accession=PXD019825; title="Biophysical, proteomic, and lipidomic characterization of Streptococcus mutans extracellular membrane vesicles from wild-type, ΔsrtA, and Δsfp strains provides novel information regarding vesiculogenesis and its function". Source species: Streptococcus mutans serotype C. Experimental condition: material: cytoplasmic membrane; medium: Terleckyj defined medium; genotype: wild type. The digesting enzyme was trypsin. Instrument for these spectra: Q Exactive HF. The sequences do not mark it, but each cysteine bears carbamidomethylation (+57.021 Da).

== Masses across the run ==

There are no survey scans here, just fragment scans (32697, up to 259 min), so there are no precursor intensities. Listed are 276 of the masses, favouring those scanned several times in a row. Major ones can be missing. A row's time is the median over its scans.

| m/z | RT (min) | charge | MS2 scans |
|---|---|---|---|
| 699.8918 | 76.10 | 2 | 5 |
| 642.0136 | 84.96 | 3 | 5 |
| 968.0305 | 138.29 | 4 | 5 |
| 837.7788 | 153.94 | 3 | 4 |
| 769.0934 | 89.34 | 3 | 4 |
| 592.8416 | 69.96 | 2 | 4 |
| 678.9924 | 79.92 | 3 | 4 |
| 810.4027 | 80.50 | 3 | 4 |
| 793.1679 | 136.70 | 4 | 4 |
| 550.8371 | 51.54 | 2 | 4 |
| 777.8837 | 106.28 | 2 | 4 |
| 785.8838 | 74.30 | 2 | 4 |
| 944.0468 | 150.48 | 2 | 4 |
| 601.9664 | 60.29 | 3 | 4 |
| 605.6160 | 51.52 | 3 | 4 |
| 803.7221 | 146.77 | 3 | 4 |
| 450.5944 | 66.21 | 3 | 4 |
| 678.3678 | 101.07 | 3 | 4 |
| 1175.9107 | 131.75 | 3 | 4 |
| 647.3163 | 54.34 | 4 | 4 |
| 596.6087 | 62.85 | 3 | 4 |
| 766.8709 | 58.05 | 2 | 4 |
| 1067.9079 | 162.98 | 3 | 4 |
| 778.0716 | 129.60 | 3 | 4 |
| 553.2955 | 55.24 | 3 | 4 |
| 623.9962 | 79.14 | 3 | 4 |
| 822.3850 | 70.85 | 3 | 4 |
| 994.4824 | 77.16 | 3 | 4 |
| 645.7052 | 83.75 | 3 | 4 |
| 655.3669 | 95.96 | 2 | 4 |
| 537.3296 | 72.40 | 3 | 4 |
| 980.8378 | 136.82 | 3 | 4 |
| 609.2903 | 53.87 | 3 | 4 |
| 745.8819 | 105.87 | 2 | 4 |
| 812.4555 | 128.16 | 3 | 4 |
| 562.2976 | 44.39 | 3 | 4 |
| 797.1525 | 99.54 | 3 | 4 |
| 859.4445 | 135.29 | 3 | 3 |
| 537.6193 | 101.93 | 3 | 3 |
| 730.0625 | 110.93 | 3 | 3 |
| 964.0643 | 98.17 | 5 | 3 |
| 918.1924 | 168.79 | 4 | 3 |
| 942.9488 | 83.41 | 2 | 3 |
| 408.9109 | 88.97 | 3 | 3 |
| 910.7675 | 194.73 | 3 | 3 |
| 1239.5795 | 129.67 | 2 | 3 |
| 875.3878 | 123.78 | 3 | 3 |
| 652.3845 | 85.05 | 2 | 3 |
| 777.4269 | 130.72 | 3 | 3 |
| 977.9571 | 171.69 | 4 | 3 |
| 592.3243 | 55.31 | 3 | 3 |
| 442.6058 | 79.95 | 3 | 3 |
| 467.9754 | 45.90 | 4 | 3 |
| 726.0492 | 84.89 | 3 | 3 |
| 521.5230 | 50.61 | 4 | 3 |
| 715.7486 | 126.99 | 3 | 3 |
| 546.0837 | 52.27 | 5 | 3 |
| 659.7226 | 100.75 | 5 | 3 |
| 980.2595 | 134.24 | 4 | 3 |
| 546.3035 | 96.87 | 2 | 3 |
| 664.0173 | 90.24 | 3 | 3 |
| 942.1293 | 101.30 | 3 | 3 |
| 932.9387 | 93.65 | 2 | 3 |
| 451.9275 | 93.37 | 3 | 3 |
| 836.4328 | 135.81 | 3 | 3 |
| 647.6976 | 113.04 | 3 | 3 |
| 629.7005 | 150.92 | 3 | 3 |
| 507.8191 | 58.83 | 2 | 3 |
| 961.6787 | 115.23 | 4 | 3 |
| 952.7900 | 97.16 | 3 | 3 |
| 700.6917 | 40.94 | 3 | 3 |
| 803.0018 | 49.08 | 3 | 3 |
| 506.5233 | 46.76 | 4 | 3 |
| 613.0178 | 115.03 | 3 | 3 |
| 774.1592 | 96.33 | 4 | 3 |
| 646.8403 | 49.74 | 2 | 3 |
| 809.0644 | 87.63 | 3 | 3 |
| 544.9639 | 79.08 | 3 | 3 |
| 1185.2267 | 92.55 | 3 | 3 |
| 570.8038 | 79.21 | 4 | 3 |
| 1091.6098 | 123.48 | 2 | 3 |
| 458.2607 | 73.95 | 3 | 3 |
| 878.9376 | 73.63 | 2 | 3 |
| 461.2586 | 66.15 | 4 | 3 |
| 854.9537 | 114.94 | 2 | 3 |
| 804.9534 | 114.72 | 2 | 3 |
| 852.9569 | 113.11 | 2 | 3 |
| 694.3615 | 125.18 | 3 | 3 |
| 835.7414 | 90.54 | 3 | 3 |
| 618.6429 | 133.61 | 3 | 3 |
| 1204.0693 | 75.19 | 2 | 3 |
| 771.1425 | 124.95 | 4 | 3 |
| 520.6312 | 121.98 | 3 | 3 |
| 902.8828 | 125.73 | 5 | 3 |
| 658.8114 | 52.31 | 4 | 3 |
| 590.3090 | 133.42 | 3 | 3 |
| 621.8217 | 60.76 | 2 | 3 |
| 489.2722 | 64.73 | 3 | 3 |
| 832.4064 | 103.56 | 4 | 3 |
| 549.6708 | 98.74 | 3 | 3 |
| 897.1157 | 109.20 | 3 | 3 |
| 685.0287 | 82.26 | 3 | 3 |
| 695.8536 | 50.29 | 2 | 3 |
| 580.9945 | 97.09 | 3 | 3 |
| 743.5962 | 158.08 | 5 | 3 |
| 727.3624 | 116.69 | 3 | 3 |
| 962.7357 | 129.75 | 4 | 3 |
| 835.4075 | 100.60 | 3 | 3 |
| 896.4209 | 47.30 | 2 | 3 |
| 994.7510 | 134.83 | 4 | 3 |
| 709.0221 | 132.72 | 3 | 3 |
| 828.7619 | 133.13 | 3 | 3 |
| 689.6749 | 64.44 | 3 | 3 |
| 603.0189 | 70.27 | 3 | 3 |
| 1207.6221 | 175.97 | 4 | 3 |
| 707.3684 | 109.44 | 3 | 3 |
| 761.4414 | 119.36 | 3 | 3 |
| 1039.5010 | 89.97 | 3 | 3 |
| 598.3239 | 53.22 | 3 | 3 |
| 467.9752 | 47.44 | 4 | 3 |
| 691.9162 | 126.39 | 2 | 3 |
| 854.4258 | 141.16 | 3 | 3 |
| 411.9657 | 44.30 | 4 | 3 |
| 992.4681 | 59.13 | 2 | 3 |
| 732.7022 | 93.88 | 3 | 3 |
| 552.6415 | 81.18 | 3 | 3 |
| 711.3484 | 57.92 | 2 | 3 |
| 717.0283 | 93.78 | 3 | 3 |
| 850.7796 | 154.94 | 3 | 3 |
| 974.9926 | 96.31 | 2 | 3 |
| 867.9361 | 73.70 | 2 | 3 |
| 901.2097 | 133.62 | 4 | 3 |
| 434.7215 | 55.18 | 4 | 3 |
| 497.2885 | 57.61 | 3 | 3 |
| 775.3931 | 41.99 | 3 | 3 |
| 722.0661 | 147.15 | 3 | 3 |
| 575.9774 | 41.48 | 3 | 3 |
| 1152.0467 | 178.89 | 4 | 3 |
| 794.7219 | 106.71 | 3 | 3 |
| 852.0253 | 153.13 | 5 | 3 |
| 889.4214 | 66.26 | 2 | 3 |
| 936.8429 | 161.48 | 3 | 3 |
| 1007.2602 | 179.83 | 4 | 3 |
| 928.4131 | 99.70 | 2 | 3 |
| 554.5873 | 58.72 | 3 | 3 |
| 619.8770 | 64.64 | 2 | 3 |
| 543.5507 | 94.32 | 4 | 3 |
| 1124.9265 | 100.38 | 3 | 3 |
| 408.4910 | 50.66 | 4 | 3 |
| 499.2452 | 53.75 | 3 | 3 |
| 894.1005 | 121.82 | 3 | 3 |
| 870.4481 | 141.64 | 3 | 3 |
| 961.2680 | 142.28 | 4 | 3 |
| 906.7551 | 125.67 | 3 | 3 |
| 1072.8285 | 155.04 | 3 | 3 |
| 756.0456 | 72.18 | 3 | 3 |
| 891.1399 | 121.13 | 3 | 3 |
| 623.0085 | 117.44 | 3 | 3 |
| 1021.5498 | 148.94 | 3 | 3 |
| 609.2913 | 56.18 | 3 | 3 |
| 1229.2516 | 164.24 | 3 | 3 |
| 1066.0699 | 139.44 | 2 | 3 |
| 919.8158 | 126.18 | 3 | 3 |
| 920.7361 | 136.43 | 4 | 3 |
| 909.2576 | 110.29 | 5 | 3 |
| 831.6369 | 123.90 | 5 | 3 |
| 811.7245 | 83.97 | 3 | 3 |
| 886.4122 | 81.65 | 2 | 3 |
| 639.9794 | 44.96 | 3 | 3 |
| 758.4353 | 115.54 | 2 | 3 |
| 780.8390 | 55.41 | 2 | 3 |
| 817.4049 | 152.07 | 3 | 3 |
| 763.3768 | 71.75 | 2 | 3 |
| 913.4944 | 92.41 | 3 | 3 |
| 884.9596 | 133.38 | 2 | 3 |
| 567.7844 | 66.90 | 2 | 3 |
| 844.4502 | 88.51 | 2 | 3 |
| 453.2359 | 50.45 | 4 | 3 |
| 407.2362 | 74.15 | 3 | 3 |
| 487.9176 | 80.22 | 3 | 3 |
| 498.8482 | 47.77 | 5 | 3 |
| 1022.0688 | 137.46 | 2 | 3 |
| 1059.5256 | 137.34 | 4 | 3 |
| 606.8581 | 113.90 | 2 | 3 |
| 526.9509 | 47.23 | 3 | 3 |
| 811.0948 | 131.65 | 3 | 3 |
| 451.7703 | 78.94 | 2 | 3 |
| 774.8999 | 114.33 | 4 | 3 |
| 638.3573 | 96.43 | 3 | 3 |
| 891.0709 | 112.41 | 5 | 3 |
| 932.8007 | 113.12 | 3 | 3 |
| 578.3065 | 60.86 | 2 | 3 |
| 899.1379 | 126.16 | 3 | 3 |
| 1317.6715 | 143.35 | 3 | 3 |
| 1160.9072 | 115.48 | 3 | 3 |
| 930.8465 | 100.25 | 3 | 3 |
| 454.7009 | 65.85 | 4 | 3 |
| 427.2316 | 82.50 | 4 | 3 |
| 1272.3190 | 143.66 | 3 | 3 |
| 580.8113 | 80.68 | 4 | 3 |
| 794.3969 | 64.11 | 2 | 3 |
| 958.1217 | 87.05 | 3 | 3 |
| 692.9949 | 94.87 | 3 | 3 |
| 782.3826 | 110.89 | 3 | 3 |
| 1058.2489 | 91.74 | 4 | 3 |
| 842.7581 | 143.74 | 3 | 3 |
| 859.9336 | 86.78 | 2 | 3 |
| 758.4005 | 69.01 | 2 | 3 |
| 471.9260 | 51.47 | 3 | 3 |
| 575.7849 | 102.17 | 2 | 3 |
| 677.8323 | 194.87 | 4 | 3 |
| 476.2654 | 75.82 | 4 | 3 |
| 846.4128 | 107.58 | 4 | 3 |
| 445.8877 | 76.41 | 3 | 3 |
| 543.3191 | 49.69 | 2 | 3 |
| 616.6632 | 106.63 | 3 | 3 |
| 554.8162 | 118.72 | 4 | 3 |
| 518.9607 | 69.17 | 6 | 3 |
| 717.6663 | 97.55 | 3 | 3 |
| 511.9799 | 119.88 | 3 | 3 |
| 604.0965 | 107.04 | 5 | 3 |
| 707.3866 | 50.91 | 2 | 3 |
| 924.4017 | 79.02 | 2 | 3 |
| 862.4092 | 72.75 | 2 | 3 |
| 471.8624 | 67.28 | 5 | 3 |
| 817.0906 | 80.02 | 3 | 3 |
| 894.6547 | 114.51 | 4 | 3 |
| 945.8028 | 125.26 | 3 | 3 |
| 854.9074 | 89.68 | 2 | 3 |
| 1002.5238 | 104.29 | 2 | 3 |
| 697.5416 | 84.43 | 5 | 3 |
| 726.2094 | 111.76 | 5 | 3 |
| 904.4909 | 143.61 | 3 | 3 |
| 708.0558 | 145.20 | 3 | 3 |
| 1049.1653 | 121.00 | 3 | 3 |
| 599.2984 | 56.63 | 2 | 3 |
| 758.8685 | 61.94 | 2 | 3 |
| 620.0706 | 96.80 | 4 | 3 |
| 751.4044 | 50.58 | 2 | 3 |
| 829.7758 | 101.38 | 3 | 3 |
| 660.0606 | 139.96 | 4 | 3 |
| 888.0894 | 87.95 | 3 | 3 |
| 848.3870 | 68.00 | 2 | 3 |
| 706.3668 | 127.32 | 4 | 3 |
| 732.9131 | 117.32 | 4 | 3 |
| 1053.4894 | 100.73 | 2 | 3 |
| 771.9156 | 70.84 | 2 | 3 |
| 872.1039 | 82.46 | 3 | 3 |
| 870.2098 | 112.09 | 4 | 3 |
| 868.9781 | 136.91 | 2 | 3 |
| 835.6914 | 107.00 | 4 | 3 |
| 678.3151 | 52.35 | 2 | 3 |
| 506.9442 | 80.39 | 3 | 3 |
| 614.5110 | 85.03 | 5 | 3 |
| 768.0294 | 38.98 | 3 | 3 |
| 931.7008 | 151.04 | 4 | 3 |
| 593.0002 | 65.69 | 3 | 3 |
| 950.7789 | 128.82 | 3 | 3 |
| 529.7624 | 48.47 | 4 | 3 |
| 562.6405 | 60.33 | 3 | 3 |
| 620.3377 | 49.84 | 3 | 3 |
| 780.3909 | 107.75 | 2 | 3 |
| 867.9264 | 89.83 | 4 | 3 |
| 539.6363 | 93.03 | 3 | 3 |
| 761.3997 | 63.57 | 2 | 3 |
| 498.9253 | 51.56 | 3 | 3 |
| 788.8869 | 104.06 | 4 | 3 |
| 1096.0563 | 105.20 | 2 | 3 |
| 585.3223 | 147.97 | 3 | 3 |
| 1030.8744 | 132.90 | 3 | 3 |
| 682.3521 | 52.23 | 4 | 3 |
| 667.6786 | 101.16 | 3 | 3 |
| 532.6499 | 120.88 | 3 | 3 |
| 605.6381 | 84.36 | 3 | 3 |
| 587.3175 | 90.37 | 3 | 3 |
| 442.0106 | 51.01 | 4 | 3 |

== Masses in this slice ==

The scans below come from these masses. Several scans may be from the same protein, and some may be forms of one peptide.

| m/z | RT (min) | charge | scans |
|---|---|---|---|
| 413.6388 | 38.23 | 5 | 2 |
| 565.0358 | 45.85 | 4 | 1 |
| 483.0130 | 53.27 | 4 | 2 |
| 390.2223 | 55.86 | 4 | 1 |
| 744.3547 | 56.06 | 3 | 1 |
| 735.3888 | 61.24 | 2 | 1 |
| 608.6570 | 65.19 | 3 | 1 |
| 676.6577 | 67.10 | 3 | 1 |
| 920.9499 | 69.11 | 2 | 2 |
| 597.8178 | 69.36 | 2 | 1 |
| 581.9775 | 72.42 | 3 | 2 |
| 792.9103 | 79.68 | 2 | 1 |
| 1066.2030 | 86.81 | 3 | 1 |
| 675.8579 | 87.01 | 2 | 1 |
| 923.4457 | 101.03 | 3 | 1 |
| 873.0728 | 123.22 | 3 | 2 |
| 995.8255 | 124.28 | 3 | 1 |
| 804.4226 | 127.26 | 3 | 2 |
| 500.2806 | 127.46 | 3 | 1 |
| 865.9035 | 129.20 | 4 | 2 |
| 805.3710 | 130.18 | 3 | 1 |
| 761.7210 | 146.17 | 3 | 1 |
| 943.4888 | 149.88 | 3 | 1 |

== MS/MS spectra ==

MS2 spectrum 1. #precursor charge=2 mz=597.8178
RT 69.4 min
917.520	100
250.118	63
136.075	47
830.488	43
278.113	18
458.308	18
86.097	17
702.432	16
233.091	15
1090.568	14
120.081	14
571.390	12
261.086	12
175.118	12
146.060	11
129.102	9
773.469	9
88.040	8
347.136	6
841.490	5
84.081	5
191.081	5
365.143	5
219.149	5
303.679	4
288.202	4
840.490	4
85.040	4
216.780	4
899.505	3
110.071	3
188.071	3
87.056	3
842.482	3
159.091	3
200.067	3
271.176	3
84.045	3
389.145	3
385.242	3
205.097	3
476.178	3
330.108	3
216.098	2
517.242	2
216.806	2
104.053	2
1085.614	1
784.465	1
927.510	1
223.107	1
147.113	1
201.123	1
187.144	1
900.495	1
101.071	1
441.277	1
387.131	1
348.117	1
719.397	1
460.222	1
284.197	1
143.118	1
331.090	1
Peak labels: 86.097 -> imm. L/I, 87.056 -> a1, 104.053 -> imm. M, 136.075 -> imm. Y, 175.118 -> y1, 216.098 -> internal-SGA, 250.118 -> a2, 261.086 -> b2-NH3, 271.176 -> y2-NH3, 278.113 -> b2, 284.197 -> internal-IGI, 288.202 -> y2, 347.136 -> b3-H2O, 348.117 -> b3-NH3, 365.143 -> b3, 441.277 -> y4-NH3, 458.308 -> y4, 476.178 -> b5-NH3, 571.390 -> y5, 702.432 -> y6, 773.469 -> y7, 830.488 -> y8, 899.505 -> y9-H2O, 900.495 -> y9-NH3, 917.520 -> y9
First choice: NYSGAMIGILR
Confidence: 99%
Protein: DUF3592 domain-containing protein (IGS65_003265, A0AAX1K490)

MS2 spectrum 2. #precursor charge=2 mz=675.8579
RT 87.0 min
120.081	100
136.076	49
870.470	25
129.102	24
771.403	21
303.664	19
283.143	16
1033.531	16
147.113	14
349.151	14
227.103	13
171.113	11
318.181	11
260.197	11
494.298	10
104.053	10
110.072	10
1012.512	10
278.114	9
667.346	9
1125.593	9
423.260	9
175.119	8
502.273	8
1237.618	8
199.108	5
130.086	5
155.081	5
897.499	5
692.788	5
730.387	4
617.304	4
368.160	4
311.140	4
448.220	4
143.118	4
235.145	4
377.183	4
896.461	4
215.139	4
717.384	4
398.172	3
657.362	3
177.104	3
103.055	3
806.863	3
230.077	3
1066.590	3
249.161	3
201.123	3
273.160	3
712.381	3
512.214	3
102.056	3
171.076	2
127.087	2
Peak labels: 120.081 -> imm. F, 129.102 -> y1-H2O, 130.086 -> y1-NH3, 136.076 -> imm. Y, 143.118 -> a2, 147.113 -> y1, 171.113 -> b2, 260.197 -> y2, 278.114 -> internal-NY, 283.143 -> internal-FY-CO, 311.140 -> internal-FY, 318.181 -> b3, 349.151 -> internal-NYA, 368.160 -> internal-GFY, 377.183 -> internal-YVN, 398.172 -> internal-YAY, 423.260 -> y3, 448.220 -> internal-VNYA, 494.298 -> y4, 512.214 -> internal-NYAY, 657.362 -> y5, 667.346 -> parent-NH3 2+, 771.403 -> y6, 870.470 -> y7, 1033.531 -> y8, 1237.618 -> y10
First choice: LGFYVNYAYLK
Confidence: 99%
Protein: LysR family transcriptional regulator (IGS65_008350, A0AAX1K2G2)

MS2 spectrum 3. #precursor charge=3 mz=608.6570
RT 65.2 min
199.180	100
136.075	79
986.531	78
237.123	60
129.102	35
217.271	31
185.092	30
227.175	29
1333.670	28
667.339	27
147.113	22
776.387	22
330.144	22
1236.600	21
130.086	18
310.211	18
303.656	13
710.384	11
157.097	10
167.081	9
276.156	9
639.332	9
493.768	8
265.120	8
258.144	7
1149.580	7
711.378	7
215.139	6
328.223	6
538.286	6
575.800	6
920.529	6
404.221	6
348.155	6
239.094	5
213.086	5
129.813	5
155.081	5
Peak labels: 129.102 -> y1-H2O, 130.086 -> y1-NH3, 136.075 -> imm. Y, 147.113 -> y1, 157.097 -> internal-PS-CO, 167.081 -> internal-PS-H2O, 185.092 -> internal-PS, 199.180 -> a2, 215.139 -> internal-IT, 227.175 -> b2, 237.123 -> internal-TY-CO, 258.144 -> y2-H2O, 265.120 -> internal-TY, 276.156 -> y2, 310.211 -> b3-H2O, 328.223 -> b3, 330.144 -> internal-YPS-H2O, 348.155 -> internal-YPS, 493.768 -> y8 2+, 538.286 -> y4, 639.332 -> y5, 667.339 -> y11 2+, 711.378 -> internal-PLHTYV, 776.387 -> y6, 986.531 -> y8, 1149.580 -> y9, 1333.670 -> y11
First choice: LITYPSYPLHTYVEK
Confidence: 99%
Protein: Dihydrodipicolinate reductase (IGS65_005290, A0AAX1JZJ1)

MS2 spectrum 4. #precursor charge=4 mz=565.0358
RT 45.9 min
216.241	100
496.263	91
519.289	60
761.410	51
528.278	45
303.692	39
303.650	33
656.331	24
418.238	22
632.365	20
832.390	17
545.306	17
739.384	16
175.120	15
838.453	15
Peak labels: 175.120 -> y1, 496.263 -> y4, 528.278 -> b4, 656.331 -> b5, 739.384 -> y6, 838.453 -> y7
First choice: RLEEQFNCDLIVKDPSHR selected as M+1
Confidence: 90%
Protein: LysR family transcriptional regulator (IGS65_008350, A0AAX1K2G2)

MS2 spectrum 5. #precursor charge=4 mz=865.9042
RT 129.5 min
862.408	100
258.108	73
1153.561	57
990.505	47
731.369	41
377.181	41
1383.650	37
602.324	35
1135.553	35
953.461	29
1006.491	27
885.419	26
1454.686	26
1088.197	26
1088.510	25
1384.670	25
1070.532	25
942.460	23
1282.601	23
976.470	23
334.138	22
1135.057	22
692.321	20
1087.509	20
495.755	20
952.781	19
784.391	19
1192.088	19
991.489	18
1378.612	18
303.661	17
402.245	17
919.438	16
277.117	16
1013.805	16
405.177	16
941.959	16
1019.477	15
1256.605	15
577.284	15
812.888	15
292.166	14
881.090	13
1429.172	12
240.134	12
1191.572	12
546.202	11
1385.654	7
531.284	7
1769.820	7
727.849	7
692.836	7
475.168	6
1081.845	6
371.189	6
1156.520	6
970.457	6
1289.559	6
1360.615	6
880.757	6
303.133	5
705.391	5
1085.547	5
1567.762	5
Peak labels: 258.108 -> b3, 277.117 -> internal-FE, 292.166 -> internal-YK, 334.138 -> internal-EGF, 377.181 -> a4, 402.245 -> y3, 405.177 -> b4, 475.168 -> internal-TDEE, 495.755 -> y8 2+, 531.284 -> y4, 577.284 -> y9 2+, 602.324 -> y5, 692.321 -> y11 2+, 727.849 -> y12 2+, 731.369 -> y6, 784.391 -> y13 2+, 862.408 -> y7, 880.757 -> y22 3+, 881.090 -> y22 3+ 13C, 885.419 -> y15 2+, 941.959 -> y16 2+, 942.460 -> y16 2+ 13C, 952.781 -> y24 3+, 976.470 -> y25 3+, 990.505 -> y8, 1006.491 -> y17 2+, 1019.477 -> y26 3+, 1070.532 -> y18 2+, 1087.509 -> y28 3+, 1135.057 -> y19 2+, 1135.553 -> y9-H2O, 1153.561 -> y9, 1282.601 -> y10, 1383.650 -> y11, 1454.686 -> y12, 1567.762 -> y13, 1769.820 -> y15
First choice: AEGFEATDEEIEKEISDLATEYKMEAEQVR
Confidence: 99%
Protein: Trigger factor (tig, Q8CWZ6)

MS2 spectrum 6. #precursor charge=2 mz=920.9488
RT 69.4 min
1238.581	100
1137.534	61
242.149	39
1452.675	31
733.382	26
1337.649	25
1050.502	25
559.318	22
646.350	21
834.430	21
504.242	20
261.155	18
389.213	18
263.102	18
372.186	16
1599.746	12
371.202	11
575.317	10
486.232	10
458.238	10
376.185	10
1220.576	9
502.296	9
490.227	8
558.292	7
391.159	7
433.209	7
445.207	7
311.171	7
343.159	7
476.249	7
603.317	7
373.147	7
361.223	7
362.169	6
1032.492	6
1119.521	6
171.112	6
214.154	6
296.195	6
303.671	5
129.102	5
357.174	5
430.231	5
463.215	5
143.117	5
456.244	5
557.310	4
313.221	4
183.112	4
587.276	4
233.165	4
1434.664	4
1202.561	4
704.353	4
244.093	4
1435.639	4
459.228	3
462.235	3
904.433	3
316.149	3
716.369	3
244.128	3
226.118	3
Peak labels: 129.102 -> y1-H2O, 143.117 -> internal-GI-CO, 171.112 -> internal-GI, 214.154 -> a3, 242.149 -> b3, 244.128 -> y2-NH3, 261.155 -> y2, 263.102 -> internal-FD, 316.149 -> internal-DVT, 361.223 -> a4, 362.169 -> internal-FDV, 371.202 -> b4-H2O, 372.186 -> y3-NH3, 376.185 -> internal-IFD, 389.213 -> b4, 433.209 -> internal-GIFD, 463.215 -> internal-FDVT, 476.249 -> a5, 486.232 -> b5-H2O, 502.296 -> y4, 504.242 -> b5, 559.318 -> y5, 575.317 -> a6, 603.317 -> b6, 646.350 -> y6, 704.353 -> b7, 733.382 -> y7, 834.430 -> y8, 904.433 -> y9-NH3, 1032.492 -> y10-H2O, 1050.502 -> y10, 1119.521 -> y11-H2O, 1137.534 -> y11, 1220.576 -> y12-H2O, 1238.581 -> y12, 1337.649 -> y13, 1434.664 -> b15-H2O, 1435.639 -> y14-NH3, 1452.675 -> b15, 1599.746 -> y15
First choice: AGIFDVTSESTSSGLQNK
Confidence: 99%
Protein: NCS2 family permease (IGS65_005830, A0AAX1K1M6)

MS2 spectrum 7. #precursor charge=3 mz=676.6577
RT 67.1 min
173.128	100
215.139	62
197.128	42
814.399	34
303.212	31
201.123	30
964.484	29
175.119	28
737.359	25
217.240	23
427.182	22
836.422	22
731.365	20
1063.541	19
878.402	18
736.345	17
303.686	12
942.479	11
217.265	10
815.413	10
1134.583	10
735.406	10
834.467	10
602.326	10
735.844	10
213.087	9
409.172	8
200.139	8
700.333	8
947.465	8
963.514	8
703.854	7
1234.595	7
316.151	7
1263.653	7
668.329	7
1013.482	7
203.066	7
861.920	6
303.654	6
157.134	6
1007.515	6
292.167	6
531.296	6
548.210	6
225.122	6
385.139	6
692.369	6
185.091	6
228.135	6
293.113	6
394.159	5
Against scan 5, this peptide measures about 1432.64 Da lighter. Shared peaks include scan 5's y4, y5 and y6.
Peak labels: 175.119 -> y1, 215.139 -> a2, 225.122 -> b2-H2O, 316.151 -> internal-ISD, 394.159 -> internal-TEY, 427.182 -> b4-H2O, 531.296 -> y4, 602.326 -> y5, 668.329 -> y11-CH4SO 2+, 700.333 -> y11 2+, 703.854 -> y12-CH4SO 2+, 731.365 -> y6, 735.844 -> y12 2+, 878.402 -> y7
First choice: EISDLATEYKM[+15.9949]EAEQVR
Confidence: 90%
Protein: Trigger factor (tig, Q8CWZ6)

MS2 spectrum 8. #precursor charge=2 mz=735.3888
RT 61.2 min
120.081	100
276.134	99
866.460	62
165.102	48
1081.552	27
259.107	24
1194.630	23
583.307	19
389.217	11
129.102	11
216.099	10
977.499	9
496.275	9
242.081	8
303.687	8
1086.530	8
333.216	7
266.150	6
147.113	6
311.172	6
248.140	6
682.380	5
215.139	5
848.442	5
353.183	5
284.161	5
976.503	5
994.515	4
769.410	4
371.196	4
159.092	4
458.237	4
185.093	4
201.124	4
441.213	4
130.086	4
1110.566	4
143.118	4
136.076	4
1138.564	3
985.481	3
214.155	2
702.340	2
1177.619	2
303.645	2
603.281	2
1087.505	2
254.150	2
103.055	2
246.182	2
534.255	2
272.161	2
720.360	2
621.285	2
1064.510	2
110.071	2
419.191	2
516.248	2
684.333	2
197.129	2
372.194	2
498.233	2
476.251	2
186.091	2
Peak labels: 120.081 -> imm. F, 129.102 -> y1-H2O, 130.086 -> y1-NH3, 136.076 -> imm. Y, 147.113 -> y1, 185.093 -> internal-PS, 201.124 -> internal-IS, 216.099 -> internal-SQ, 246.182 -> y2, 248.140 -> a2, 259.107 -> b2-NH3, 266.150 -> internal-PSV-H2O, 276.134 -> b2, 284.161 -> internal-PSV, 333.216 -> y3, 372.194 -> b3-NH3, 389.217 -> b3, 458.237 -> b4-H2O, 476.251 -> b4, 496.275 -> y4, 534.255 -> internal-PSVSY, 583.307 -> y5, 621.285 -> internal-PSVSYS, 682.380 -> y6, 684.333 -> b6-NH3, 769.410 -> y7, 848.442 -> y8-H2O, 866.460 -> y8, 976.503 -> y9-H2O, 977.499 -> y9-NH3, 994.515 -> y9, 1064.510 -> y10-NH3, 1081.552 -> y10, 1177.619 -> y11-NH3, 1194.630 -> y11
First choice: FQISQPSVSYSVK
Confidence: 99%
Protein: LysR family transcriptional regulator (IGS65_008350, A0AAX1K2G2)

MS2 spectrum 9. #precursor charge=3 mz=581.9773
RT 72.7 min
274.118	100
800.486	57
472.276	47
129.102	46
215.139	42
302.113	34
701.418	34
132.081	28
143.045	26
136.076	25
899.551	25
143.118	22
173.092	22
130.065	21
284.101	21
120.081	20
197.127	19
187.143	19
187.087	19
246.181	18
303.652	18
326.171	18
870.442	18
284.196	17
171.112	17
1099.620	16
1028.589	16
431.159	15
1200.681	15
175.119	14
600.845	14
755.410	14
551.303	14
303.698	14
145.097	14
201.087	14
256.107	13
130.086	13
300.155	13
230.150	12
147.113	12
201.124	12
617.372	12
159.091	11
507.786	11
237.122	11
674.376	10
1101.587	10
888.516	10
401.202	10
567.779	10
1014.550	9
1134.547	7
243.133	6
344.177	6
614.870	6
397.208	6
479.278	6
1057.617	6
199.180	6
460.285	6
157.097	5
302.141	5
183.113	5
Peak labels: 129.102 -> y1-H2O, 130.086 -> y1-NH3, 147.113 -> y1, 159.091 -> imm. W, 246.181 -> y2, 274.118 -> a2, 284.101 -> b2-H2O, 300.155 -> internal-AEV, 302.113 -> b2, 326.171 -> internal-PEV, 401.202 -> internal-TAEV, 431.159 -> b3, 472.276 -> y4, 600.845 -> y11 2+, 701.418 -> y6, 800.486 -> y7, 899.551 -> y8, 1028.589 -> y9, 1200.681 -> y11
First choice: DWEITAEVVTKPEVK
Confidence: 99%
Protein: Trigger factor (tig, Q8CWZ6)

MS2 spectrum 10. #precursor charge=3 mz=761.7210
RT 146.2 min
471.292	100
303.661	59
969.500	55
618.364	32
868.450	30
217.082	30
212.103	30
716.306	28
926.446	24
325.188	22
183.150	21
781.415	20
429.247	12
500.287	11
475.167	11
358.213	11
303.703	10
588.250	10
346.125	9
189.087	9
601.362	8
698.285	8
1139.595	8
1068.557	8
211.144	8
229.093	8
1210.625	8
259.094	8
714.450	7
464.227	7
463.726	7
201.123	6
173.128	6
Peak labels: 173.128 -> internal-VT-CO, 183.150 -> internal-PL-CO, 189.087 -> a2, 201.123 -> internal-VT, 211.144 -> internal-PL, 212.103 -> internal-PN, 217.082 -> b2, 259.094 -> internal-EE, 325.188 -> internal-PNI, 346.125 -> b3, 358.213 -> internal-PLF, 429.247 -> internal-PLFA, 471.292 -> y4, 475.167 -> b4, 500.287 -> internal-PLFAA, 588.250 -> b5, 618.364 -> y5, 716.306 -> b6, 781.415 -> y6, 868.450 -> y7, 926.446 -> b8, 969.500 -> y8, 1068.557 -> y9, 1139.595 -> y10, 1210.625 -> y11
First choice: TDEELQPLFAAVTSYFPNIK
Confidence: 99%
Protein: DUF3592 domain-containing protein (IGS65_003265, A0AAX1K490)

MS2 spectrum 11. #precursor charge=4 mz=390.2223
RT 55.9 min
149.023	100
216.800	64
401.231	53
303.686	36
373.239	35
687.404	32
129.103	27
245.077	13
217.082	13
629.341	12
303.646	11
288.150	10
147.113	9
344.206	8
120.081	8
Peak labels: 129.103 -> y1-H2O, 147.113 -> y1, 288.150 -> b2, 344.206 -> y6 2+, 373.239 -> a3, 401.231 -> b3, 629.341 -> b5, 687.404 -> y6
First choice: RMIIDEIPDSLKK
Confidence: 90%
Protein: NCS2 family permease (IGS65_005830, A0AAX1K1M6)

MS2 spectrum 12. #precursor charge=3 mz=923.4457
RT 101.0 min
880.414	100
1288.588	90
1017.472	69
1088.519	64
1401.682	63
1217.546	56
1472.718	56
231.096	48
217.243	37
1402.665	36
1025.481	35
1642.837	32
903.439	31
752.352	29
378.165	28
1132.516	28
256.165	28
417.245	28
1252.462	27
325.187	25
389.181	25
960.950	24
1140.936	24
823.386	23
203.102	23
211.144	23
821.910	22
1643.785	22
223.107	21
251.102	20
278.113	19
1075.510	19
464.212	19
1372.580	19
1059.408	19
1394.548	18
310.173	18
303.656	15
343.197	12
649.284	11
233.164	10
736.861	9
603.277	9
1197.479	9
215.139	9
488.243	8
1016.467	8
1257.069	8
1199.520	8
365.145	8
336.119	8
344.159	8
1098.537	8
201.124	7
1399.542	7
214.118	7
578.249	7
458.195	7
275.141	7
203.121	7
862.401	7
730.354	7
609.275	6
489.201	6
Peak labels: 214.118 -> internal-NV, 223.107 -> internal-SY-CO, 251.102 -> internal-SY, 256.165 -> b3, 278.113 -> internal-YN, 325.187 -> b4-H2O, 336.119 -> internal-DYG, 343.197 -> b4, 365.145 -> internal-SYN, 417.245 -> y3, 464.212 -> internal-VSYN, 488.243 -> b5-H2O, 603.277 -> b6-NH3, 609.275 -> y11 2+, 736.861 -> y14 2+, 752.352 -> y6, 821.910 -> y16 2+, 823.386 -> y7, 862.401 -> y8-H2O, 880.414 -> y8, 903.439 -> y17 2+, 960.950 -> y18 2+, 1016.467 -> y19-H2O 2+, 1017.472 -> y9, 1025.481 -> y19 2+, 1088.519 -> y10, 1199.520 -> y11-H2O, 1217.546 -> y11, 1257.069 -> y23 2+, 1288.588 -> y12, 1401.682 -> y13, 1472.718 -> y14, 1642.837 -> y16
First choice: GVVSYNVEDYGLALAEAHGAGYDLER
Confidence: 99%
Protein: Dihydrodipicolinate reductase (IGS65_005290, A0AAX1JZJ1)

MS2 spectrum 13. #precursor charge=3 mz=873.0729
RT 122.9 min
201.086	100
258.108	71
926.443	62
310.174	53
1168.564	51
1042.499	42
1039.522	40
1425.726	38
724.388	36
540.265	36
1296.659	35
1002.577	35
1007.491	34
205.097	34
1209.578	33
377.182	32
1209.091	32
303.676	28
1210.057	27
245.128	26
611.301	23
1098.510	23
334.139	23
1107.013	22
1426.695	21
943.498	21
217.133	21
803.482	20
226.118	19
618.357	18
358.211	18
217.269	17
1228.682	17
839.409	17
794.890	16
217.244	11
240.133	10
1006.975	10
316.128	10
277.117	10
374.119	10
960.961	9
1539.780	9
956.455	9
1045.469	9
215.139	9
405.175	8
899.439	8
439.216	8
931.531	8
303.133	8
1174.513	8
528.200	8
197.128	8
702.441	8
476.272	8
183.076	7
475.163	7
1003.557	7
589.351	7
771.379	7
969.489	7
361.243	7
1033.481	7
Relative to scan 5, this peptide measures about 843.39 Da lighter. The peaks in common include that scan's b3 and b4. Moved by the same mass: that scan's y9 to 310.174 (y2 here), y10 to 439.216 (y3 here), y11 to 540.265 (y4 here), y12 to 611.301 (y5 here), y13 to 724.388 (y6 here).
Peak labels: 183.076 -> b2-H2O, 201.086 -> b2, 205.097 -> internal-GF, 258.108 -> b3, 277.117 -> internal-FE, 310.174 -> y2, 316.128 -> internal-EGF-H2O, 334.139 -> internal-EGF, 374.119 -> internal-DEE, 377.182 -> a4, 405.175 -> b4, 439.216 -> y3, 475.163 -> internal-TDEE, 540.265 -> y4, 611.301 -> y5, 724.388 -> y6, 839.409 -> y7, 926.443 -> y8, 956.455 -> y16 2+, 1006.975 -> y17 2+, 1033.481 -> y18-H2O 2+, 1039.522 -> y9, 1042.499 -> y18 2+, 1098.510 -> y19-NH3 2+, 1107.013 -> y19 2+, 1168.564 -> y10, 1296.659 -> y11
First choice: AEGFEATDEEIEKEISDLATEYK
Confidence: 99%
Protein: Trigger factor (tig, Q8CWZ6)

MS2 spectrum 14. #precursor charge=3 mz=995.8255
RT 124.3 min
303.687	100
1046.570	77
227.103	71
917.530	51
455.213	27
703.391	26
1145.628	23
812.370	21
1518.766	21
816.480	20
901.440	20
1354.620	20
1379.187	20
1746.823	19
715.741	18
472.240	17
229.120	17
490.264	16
Peak labels: 227.103 -> internal-PE, 229.120 -> b2, 455.213 -> b4, 472.240 -> internal-KDID, 703.391 -> y6, 816.480 -> y7, 917.530 -> y8, 1046.570 -> y9, 1145.628 -> y10, 1354.620 -> b12, 1379.187 -> y24 2+, 1518.766 -> y13
First choice: EVPELDDELAKDIDEEVETLDELKAK
Confidence: 90%
Protein: Trigger factor (tig, Q8CWZ6)

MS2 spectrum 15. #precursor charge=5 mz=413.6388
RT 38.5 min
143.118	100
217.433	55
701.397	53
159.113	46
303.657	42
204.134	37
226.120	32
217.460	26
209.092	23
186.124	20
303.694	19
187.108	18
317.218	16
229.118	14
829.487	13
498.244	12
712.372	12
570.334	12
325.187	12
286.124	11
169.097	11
Peak labels: 159.113 -> y3 2+, 317.218 -> y3
First choice: TRRSFIAVNQQSFLVAVK
Confidence: 40%
Lower-ranked matches: AVNKVNVSLHTAKPGMVIGK selected as M+1 (prob. 20%)
Different peptides fit this precursor.
Protein: DUF3592 domain-containing protein (IGS65_003265, A0AAX1K490), if the peptide is right

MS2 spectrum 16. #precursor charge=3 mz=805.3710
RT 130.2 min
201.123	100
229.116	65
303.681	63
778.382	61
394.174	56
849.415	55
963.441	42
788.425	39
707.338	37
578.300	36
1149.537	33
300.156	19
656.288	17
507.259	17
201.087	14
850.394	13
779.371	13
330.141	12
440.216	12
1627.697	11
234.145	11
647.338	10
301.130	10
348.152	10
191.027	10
Peak labels: 201.087 -> internal-AE, 201.123 -> a2, 229.116 -> b2, 234.145 -> y2, 300.156 -> b3, 301.130 -> internal-WN, 348.152 -> internal-PSY, 394.174 -> y3, 440.216 -> b5-H2O, 507.259 -> y4, 578.300 -> y5, 656.288 -> b7-H2O, 707.338 -> y6, 778.382 -> y7, 849.415 -> y8, 963.441 -> y9, 1149.537 -> y10, 1627.697 -> y14
First choice: DIASAESLPSYMWNAAEAICSK
Confidence: 99%
Protein: Dihydrodipicolinate reductase (IGS65_005290, A0AAX1JZJ1)

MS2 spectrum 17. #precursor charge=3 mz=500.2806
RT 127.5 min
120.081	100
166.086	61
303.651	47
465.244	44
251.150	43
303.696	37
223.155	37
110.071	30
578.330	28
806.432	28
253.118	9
Peak labels: 110.071 -> imm. H, 120.081 -> imm. F, 166.086 -> y1, 223.155 -> a2, 251.150 -> b2, 253.118 -> y2, 465.244 -> b4, 578.330 -> b5, 806.432 -> b7
First choice: HLVDLLDKIAQSF
Confidence: 99%
Protein: LysR family transcriptional regulator (IGS65_008350, A0AAX1K2G2)

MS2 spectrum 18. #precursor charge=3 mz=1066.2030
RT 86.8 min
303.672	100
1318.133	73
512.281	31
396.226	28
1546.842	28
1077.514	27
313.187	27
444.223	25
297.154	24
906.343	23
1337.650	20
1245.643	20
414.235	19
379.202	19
Peak labels: 313.187 -> b3, 396.226 -> b4-H2O, 414.235 -> b4, 512.281 -> y4, 1318.133 -> y24 2+
First choice: VNVTFPEDYQSADLAGKDATFVTTIHEVK selected as M+1
Confidence: 60%
Protein: Trigger factor (tig, Q8CWZ6), if the peptide is right

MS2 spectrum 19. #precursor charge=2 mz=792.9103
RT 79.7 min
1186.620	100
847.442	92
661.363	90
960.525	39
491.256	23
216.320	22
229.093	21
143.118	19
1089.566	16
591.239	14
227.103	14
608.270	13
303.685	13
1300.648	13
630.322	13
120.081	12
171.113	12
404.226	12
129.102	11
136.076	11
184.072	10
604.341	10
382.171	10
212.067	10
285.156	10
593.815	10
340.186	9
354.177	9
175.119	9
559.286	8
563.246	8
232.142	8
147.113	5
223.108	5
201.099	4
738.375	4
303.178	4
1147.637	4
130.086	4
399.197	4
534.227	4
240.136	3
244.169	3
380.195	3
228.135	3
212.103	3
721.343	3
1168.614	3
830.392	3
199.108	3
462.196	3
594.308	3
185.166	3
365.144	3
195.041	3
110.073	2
Peak labels: 143.118 -> a2, 171.113 -> b2, 175.119 -> y1, 199.108 -> internal-PE-CO, 201.099 -> internal-NN-CO, 212.103 -> internal-NP, 227.103 -> internal-PE, 228.135 -> internal-LN, 229.093 -> internal-NN, 232.142 -> y2, 285.156 -> b3, 303.178 -> y3, 340.186 -> internal-PEL, 382.171 -> b4-NH3, 399.197 -> b4, 404.226 -> y4, 491.256 -> y5, 593.815 -> y11 2+, 604.341 -> y6, 608.270 -> b6-NH3, 661.363 -> y7, 738.375 -> b7, 847.442 -> y8, 960.525 -> y9, 1089.566 -> y10, 1168.614 -> y11-H2O, 1186.620 -> y11
First choice: GLNNPELWGLSTAGR
Confidence: 99%
Protein: DUF3899 domain-containing protein (IGS65_005850, A0AAX1K074)

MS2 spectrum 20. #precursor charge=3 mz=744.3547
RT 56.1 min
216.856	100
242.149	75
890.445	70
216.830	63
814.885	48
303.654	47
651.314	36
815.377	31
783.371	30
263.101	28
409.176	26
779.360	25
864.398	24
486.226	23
Peak labels: 242.149 -> b3, 263.101 -> internal-FD, 409.176 -> y3, 486.226 -> b5-H2O, 651.314 -> y5, 779.360 -> y6, 814.885 -> y15 2+, 864.398 -> y16 2+
First choice: AGIFDVTSESTSSGLQNKM[+15.9949]DK
Confidence: 90%
Protein: NCS2 family permease (IGS65_005830, A0AAX1K1M6)

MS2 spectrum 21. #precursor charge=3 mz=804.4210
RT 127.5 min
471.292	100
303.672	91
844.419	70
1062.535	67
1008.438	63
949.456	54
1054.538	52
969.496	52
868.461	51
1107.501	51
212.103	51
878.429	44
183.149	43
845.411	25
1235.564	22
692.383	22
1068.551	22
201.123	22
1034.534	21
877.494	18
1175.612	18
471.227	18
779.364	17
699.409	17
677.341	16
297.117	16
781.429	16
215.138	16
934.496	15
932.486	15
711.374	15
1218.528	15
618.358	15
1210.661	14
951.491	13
Compared with scan 10, this peptide measures about 128.10 Da heavier. The peaks in common include scan 10's y4, y5, y6, y7, y8 and y9. Moved by the same mass: scan 10's b6 to 844.419 (b7 here), b8 to 1054.538 (b9 here).
Peak labels: 471.227 -> b8 2+, 471.292 -> y4, 618.358 -> y5, 781.429 -> y6, 844.419 -> b7, 868.461 -> y7, 951.491 -> y8-H2O, 969.496 -> y8, 1054.538 -> b9, 1068.551 -> y9, 1210.661 -> y11
First choice: KTDEELQPLFAAVTSYFPNIK
Confidence: 99%
Protein: DUF3592 domain-containing protein (IGS65_003265, A0AAX1K490)

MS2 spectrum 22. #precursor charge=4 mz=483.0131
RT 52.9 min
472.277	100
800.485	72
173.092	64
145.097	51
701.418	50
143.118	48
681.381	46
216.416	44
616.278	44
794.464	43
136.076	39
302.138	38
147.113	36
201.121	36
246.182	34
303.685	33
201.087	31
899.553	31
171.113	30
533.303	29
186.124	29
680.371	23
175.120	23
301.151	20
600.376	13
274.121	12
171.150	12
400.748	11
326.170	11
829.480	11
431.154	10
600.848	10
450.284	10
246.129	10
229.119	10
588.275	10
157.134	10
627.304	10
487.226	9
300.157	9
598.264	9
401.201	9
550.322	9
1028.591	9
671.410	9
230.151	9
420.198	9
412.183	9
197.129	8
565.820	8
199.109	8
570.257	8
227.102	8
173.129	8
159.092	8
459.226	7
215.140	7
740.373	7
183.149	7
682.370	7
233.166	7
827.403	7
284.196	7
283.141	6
Relative to scan 9, the neutral mass is about 185.11 Da heavier. The peaks in common include scan 9's y1, y2, y4, y6, y7, y8, y9 and y11 2+. Shifted by that mass: scan 9's b2 to 487.226 (b4 here), b3 to 616.278 (b5 here).
Peak labels: 147.113 -> y1, 159.092 -> imm. W, 186.124 -> b2, 246.182 -> y2, 283.141 -> b3-H2O, 300.157 -> internal-AEV, 301.151 -> b3, 326.170 -> internal-PEV, 400.748 -> y7 2+, 401.201 -> internal-TAEV, 431.154 -> internal-DWE, 450.284 -> y8 2+, 472.277 -> y4, 487.226 -> b4, 550.322 -> y10 2+, 588.275 -> a5, 598.264 -> b5-H2O, 600.376 -> y5, 600.848 -> y11 2+, 616.278 -> b5, 701.418 -> y6, 800.485 -> y7, 899.553 -> y8, 1028.591 -> y9
First choice: GKDWEITAEVVTKPEVK
Confidence: 99%
Protein: Trigger factor (tig, Q8CWZ6)

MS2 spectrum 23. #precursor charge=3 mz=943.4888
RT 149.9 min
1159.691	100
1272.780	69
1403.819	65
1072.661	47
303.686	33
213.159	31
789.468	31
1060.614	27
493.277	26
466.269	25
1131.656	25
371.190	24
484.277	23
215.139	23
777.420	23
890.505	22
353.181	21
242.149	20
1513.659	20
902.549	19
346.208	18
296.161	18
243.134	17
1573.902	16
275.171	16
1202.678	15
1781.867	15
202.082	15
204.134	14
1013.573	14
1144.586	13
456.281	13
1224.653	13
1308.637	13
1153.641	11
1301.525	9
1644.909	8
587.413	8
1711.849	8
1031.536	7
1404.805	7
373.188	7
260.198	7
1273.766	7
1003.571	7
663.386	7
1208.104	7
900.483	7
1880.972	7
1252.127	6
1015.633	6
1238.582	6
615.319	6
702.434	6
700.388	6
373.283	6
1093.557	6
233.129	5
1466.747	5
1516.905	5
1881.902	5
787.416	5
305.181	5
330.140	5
Peak labels: no assignments
First choice: unknown
Several fragments fit a peptide of similar m/z: EIAGLMLSGLISDTLLLK, charge 2, m/z 944.05; its peaks: 243.134 -> b2, 260.198 -> y2, 371.190 -> b4, 373.283 -> y3, 484.277 -> b5, 587.413 -> y5, 615.319 -> b6, 789.468 -> y7, 902.549 -> y8, 1015.633 -> y9, 1072.661 -> y10, 1159.691 -> y11, 1272.780 -> y12, 1403.819 -> y13, 1516.905 -> y14

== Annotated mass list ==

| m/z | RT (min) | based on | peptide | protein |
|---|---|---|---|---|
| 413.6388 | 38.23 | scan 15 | TRRSFIAVNQQSFLVAVK (only a guess) | DUF3592 domain-containing protein (A0AAX1K490), if the peptide is right |
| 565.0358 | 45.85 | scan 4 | RLEEQFNCDLIVKDPSHR selected as M+1 | LysR family transcriptional regulator (A0AAX1K2G2) |
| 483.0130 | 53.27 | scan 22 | GKDWEITAEVVTKPEVK | tig |
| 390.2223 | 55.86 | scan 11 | RMIIDEIPDSLKK | NCS2 family permease (A0AAX1K1M6) |
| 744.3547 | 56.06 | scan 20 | AGIFDVTSESTSSGLQNKM[+15.9949]DK | NCS2 family permease (A0AAX1K1M6) |
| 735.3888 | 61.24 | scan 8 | FQISQPSVSYSVK | LysR family transcriptional regulator (A0AAX1K2G2) |
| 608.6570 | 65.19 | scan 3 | LITYPSYPLHTYVEK | Dihydrodipicolinate reductase (A0AAX1JZJ1) |
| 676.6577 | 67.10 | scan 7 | EISDLATEYKM[+15.9949]EAEQVR | tig |
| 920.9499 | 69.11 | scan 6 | AGIFDVTSESTSSGLQNK | NCS2 family permease (A0AAX1K1M6) |
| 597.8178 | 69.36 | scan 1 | NYSGAMIGILR | DUF3592 domain-containing protein (A0AAX1K490) |
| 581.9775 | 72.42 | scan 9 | DWEITAEVVTKPEVK | tig |
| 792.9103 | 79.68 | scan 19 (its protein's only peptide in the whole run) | GLNNPELWGLSTAGR | DUF3899 domain-containing protein (A0AAX1K074) (rests on one peptide) |
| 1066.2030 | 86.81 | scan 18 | VNVTFPEDYQSADLAGKDATFVTTIHEVK selected as M+1 (uncertain) | tig, if the peptide is right |
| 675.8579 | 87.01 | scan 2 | LGFYVNYAYLK | LysR family transcriptional regulator (A0AAX1K2G2) |
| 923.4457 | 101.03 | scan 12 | GVVSYNVEDYGLALAEAHGAGYDLER | Dihydrodipicolinate reductase (A0AAX1JZJ1) |
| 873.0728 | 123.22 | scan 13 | AEGFEATDEEIEKEISDLATEYK | tig |
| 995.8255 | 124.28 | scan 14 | EVPELDDELAKDIDEEVETLDELKAK | tig |
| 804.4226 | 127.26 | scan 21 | KTDEELQPLFAAVTSYFPNIK | DUF3592 domain-containing protein (A0AAX1K490) |
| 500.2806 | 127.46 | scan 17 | HLVDLLDKIAQSF | LysR family transcriptional regulator (A0AAX1K2G2) |
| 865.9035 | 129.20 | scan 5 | AEGFEATDEEIEKEISDLATEYKMEAEQVR | tig |
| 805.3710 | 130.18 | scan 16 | DIASAESLPSYMWNAAEAICSK | Dihydrodipicolinate reductase (A0AAX1JZJ1) |
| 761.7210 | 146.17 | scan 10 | TDEELQPLFAAVTSYFPNIK | DUF3592 domain-containing protein (A0AAX1K490) |
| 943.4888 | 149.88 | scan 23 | no label | - |

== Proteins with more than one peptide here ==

- Scans 1, 10 and 21: 3 peptides of DUF3592 domain-containing protein (IGS65_003265, A0AAX1K490). These scans cover residues 133-143 and 294-314 of its 321 residues. Scan 15 may belong here too.
- Scans 2, 4, 8 and 17: 4 peptides of LysR family transcriptional regulator (IGS65_008350, A0AAX1K2G2). These scans cover residues 25-55, 265-275 and 285-297 of its 297 residues.
- Scans 3, 12 and 16: 3 peptides of Dihydrodipicolinate reductase (IGS65_005290, A0AAX1JZJ1). These scans cover residues 162-187, 191-212 and 330-344 of its 344 residues.
- Scans 5, 7, 9, 13, 14 and 22: 6 peptides of Trigger factor (tig, Q8CWZ6). These scans cover residues 101-117, 246-271 and 370-399 of its 427 residues. Scan 18 may belong here too.
- Scans 6, 11 and 20: 3 peptides of NCS2 family permease (IGS65_005830, A0AAX1K1M6). These scans cover residues 120-132 and 304-324 of its 476 residues.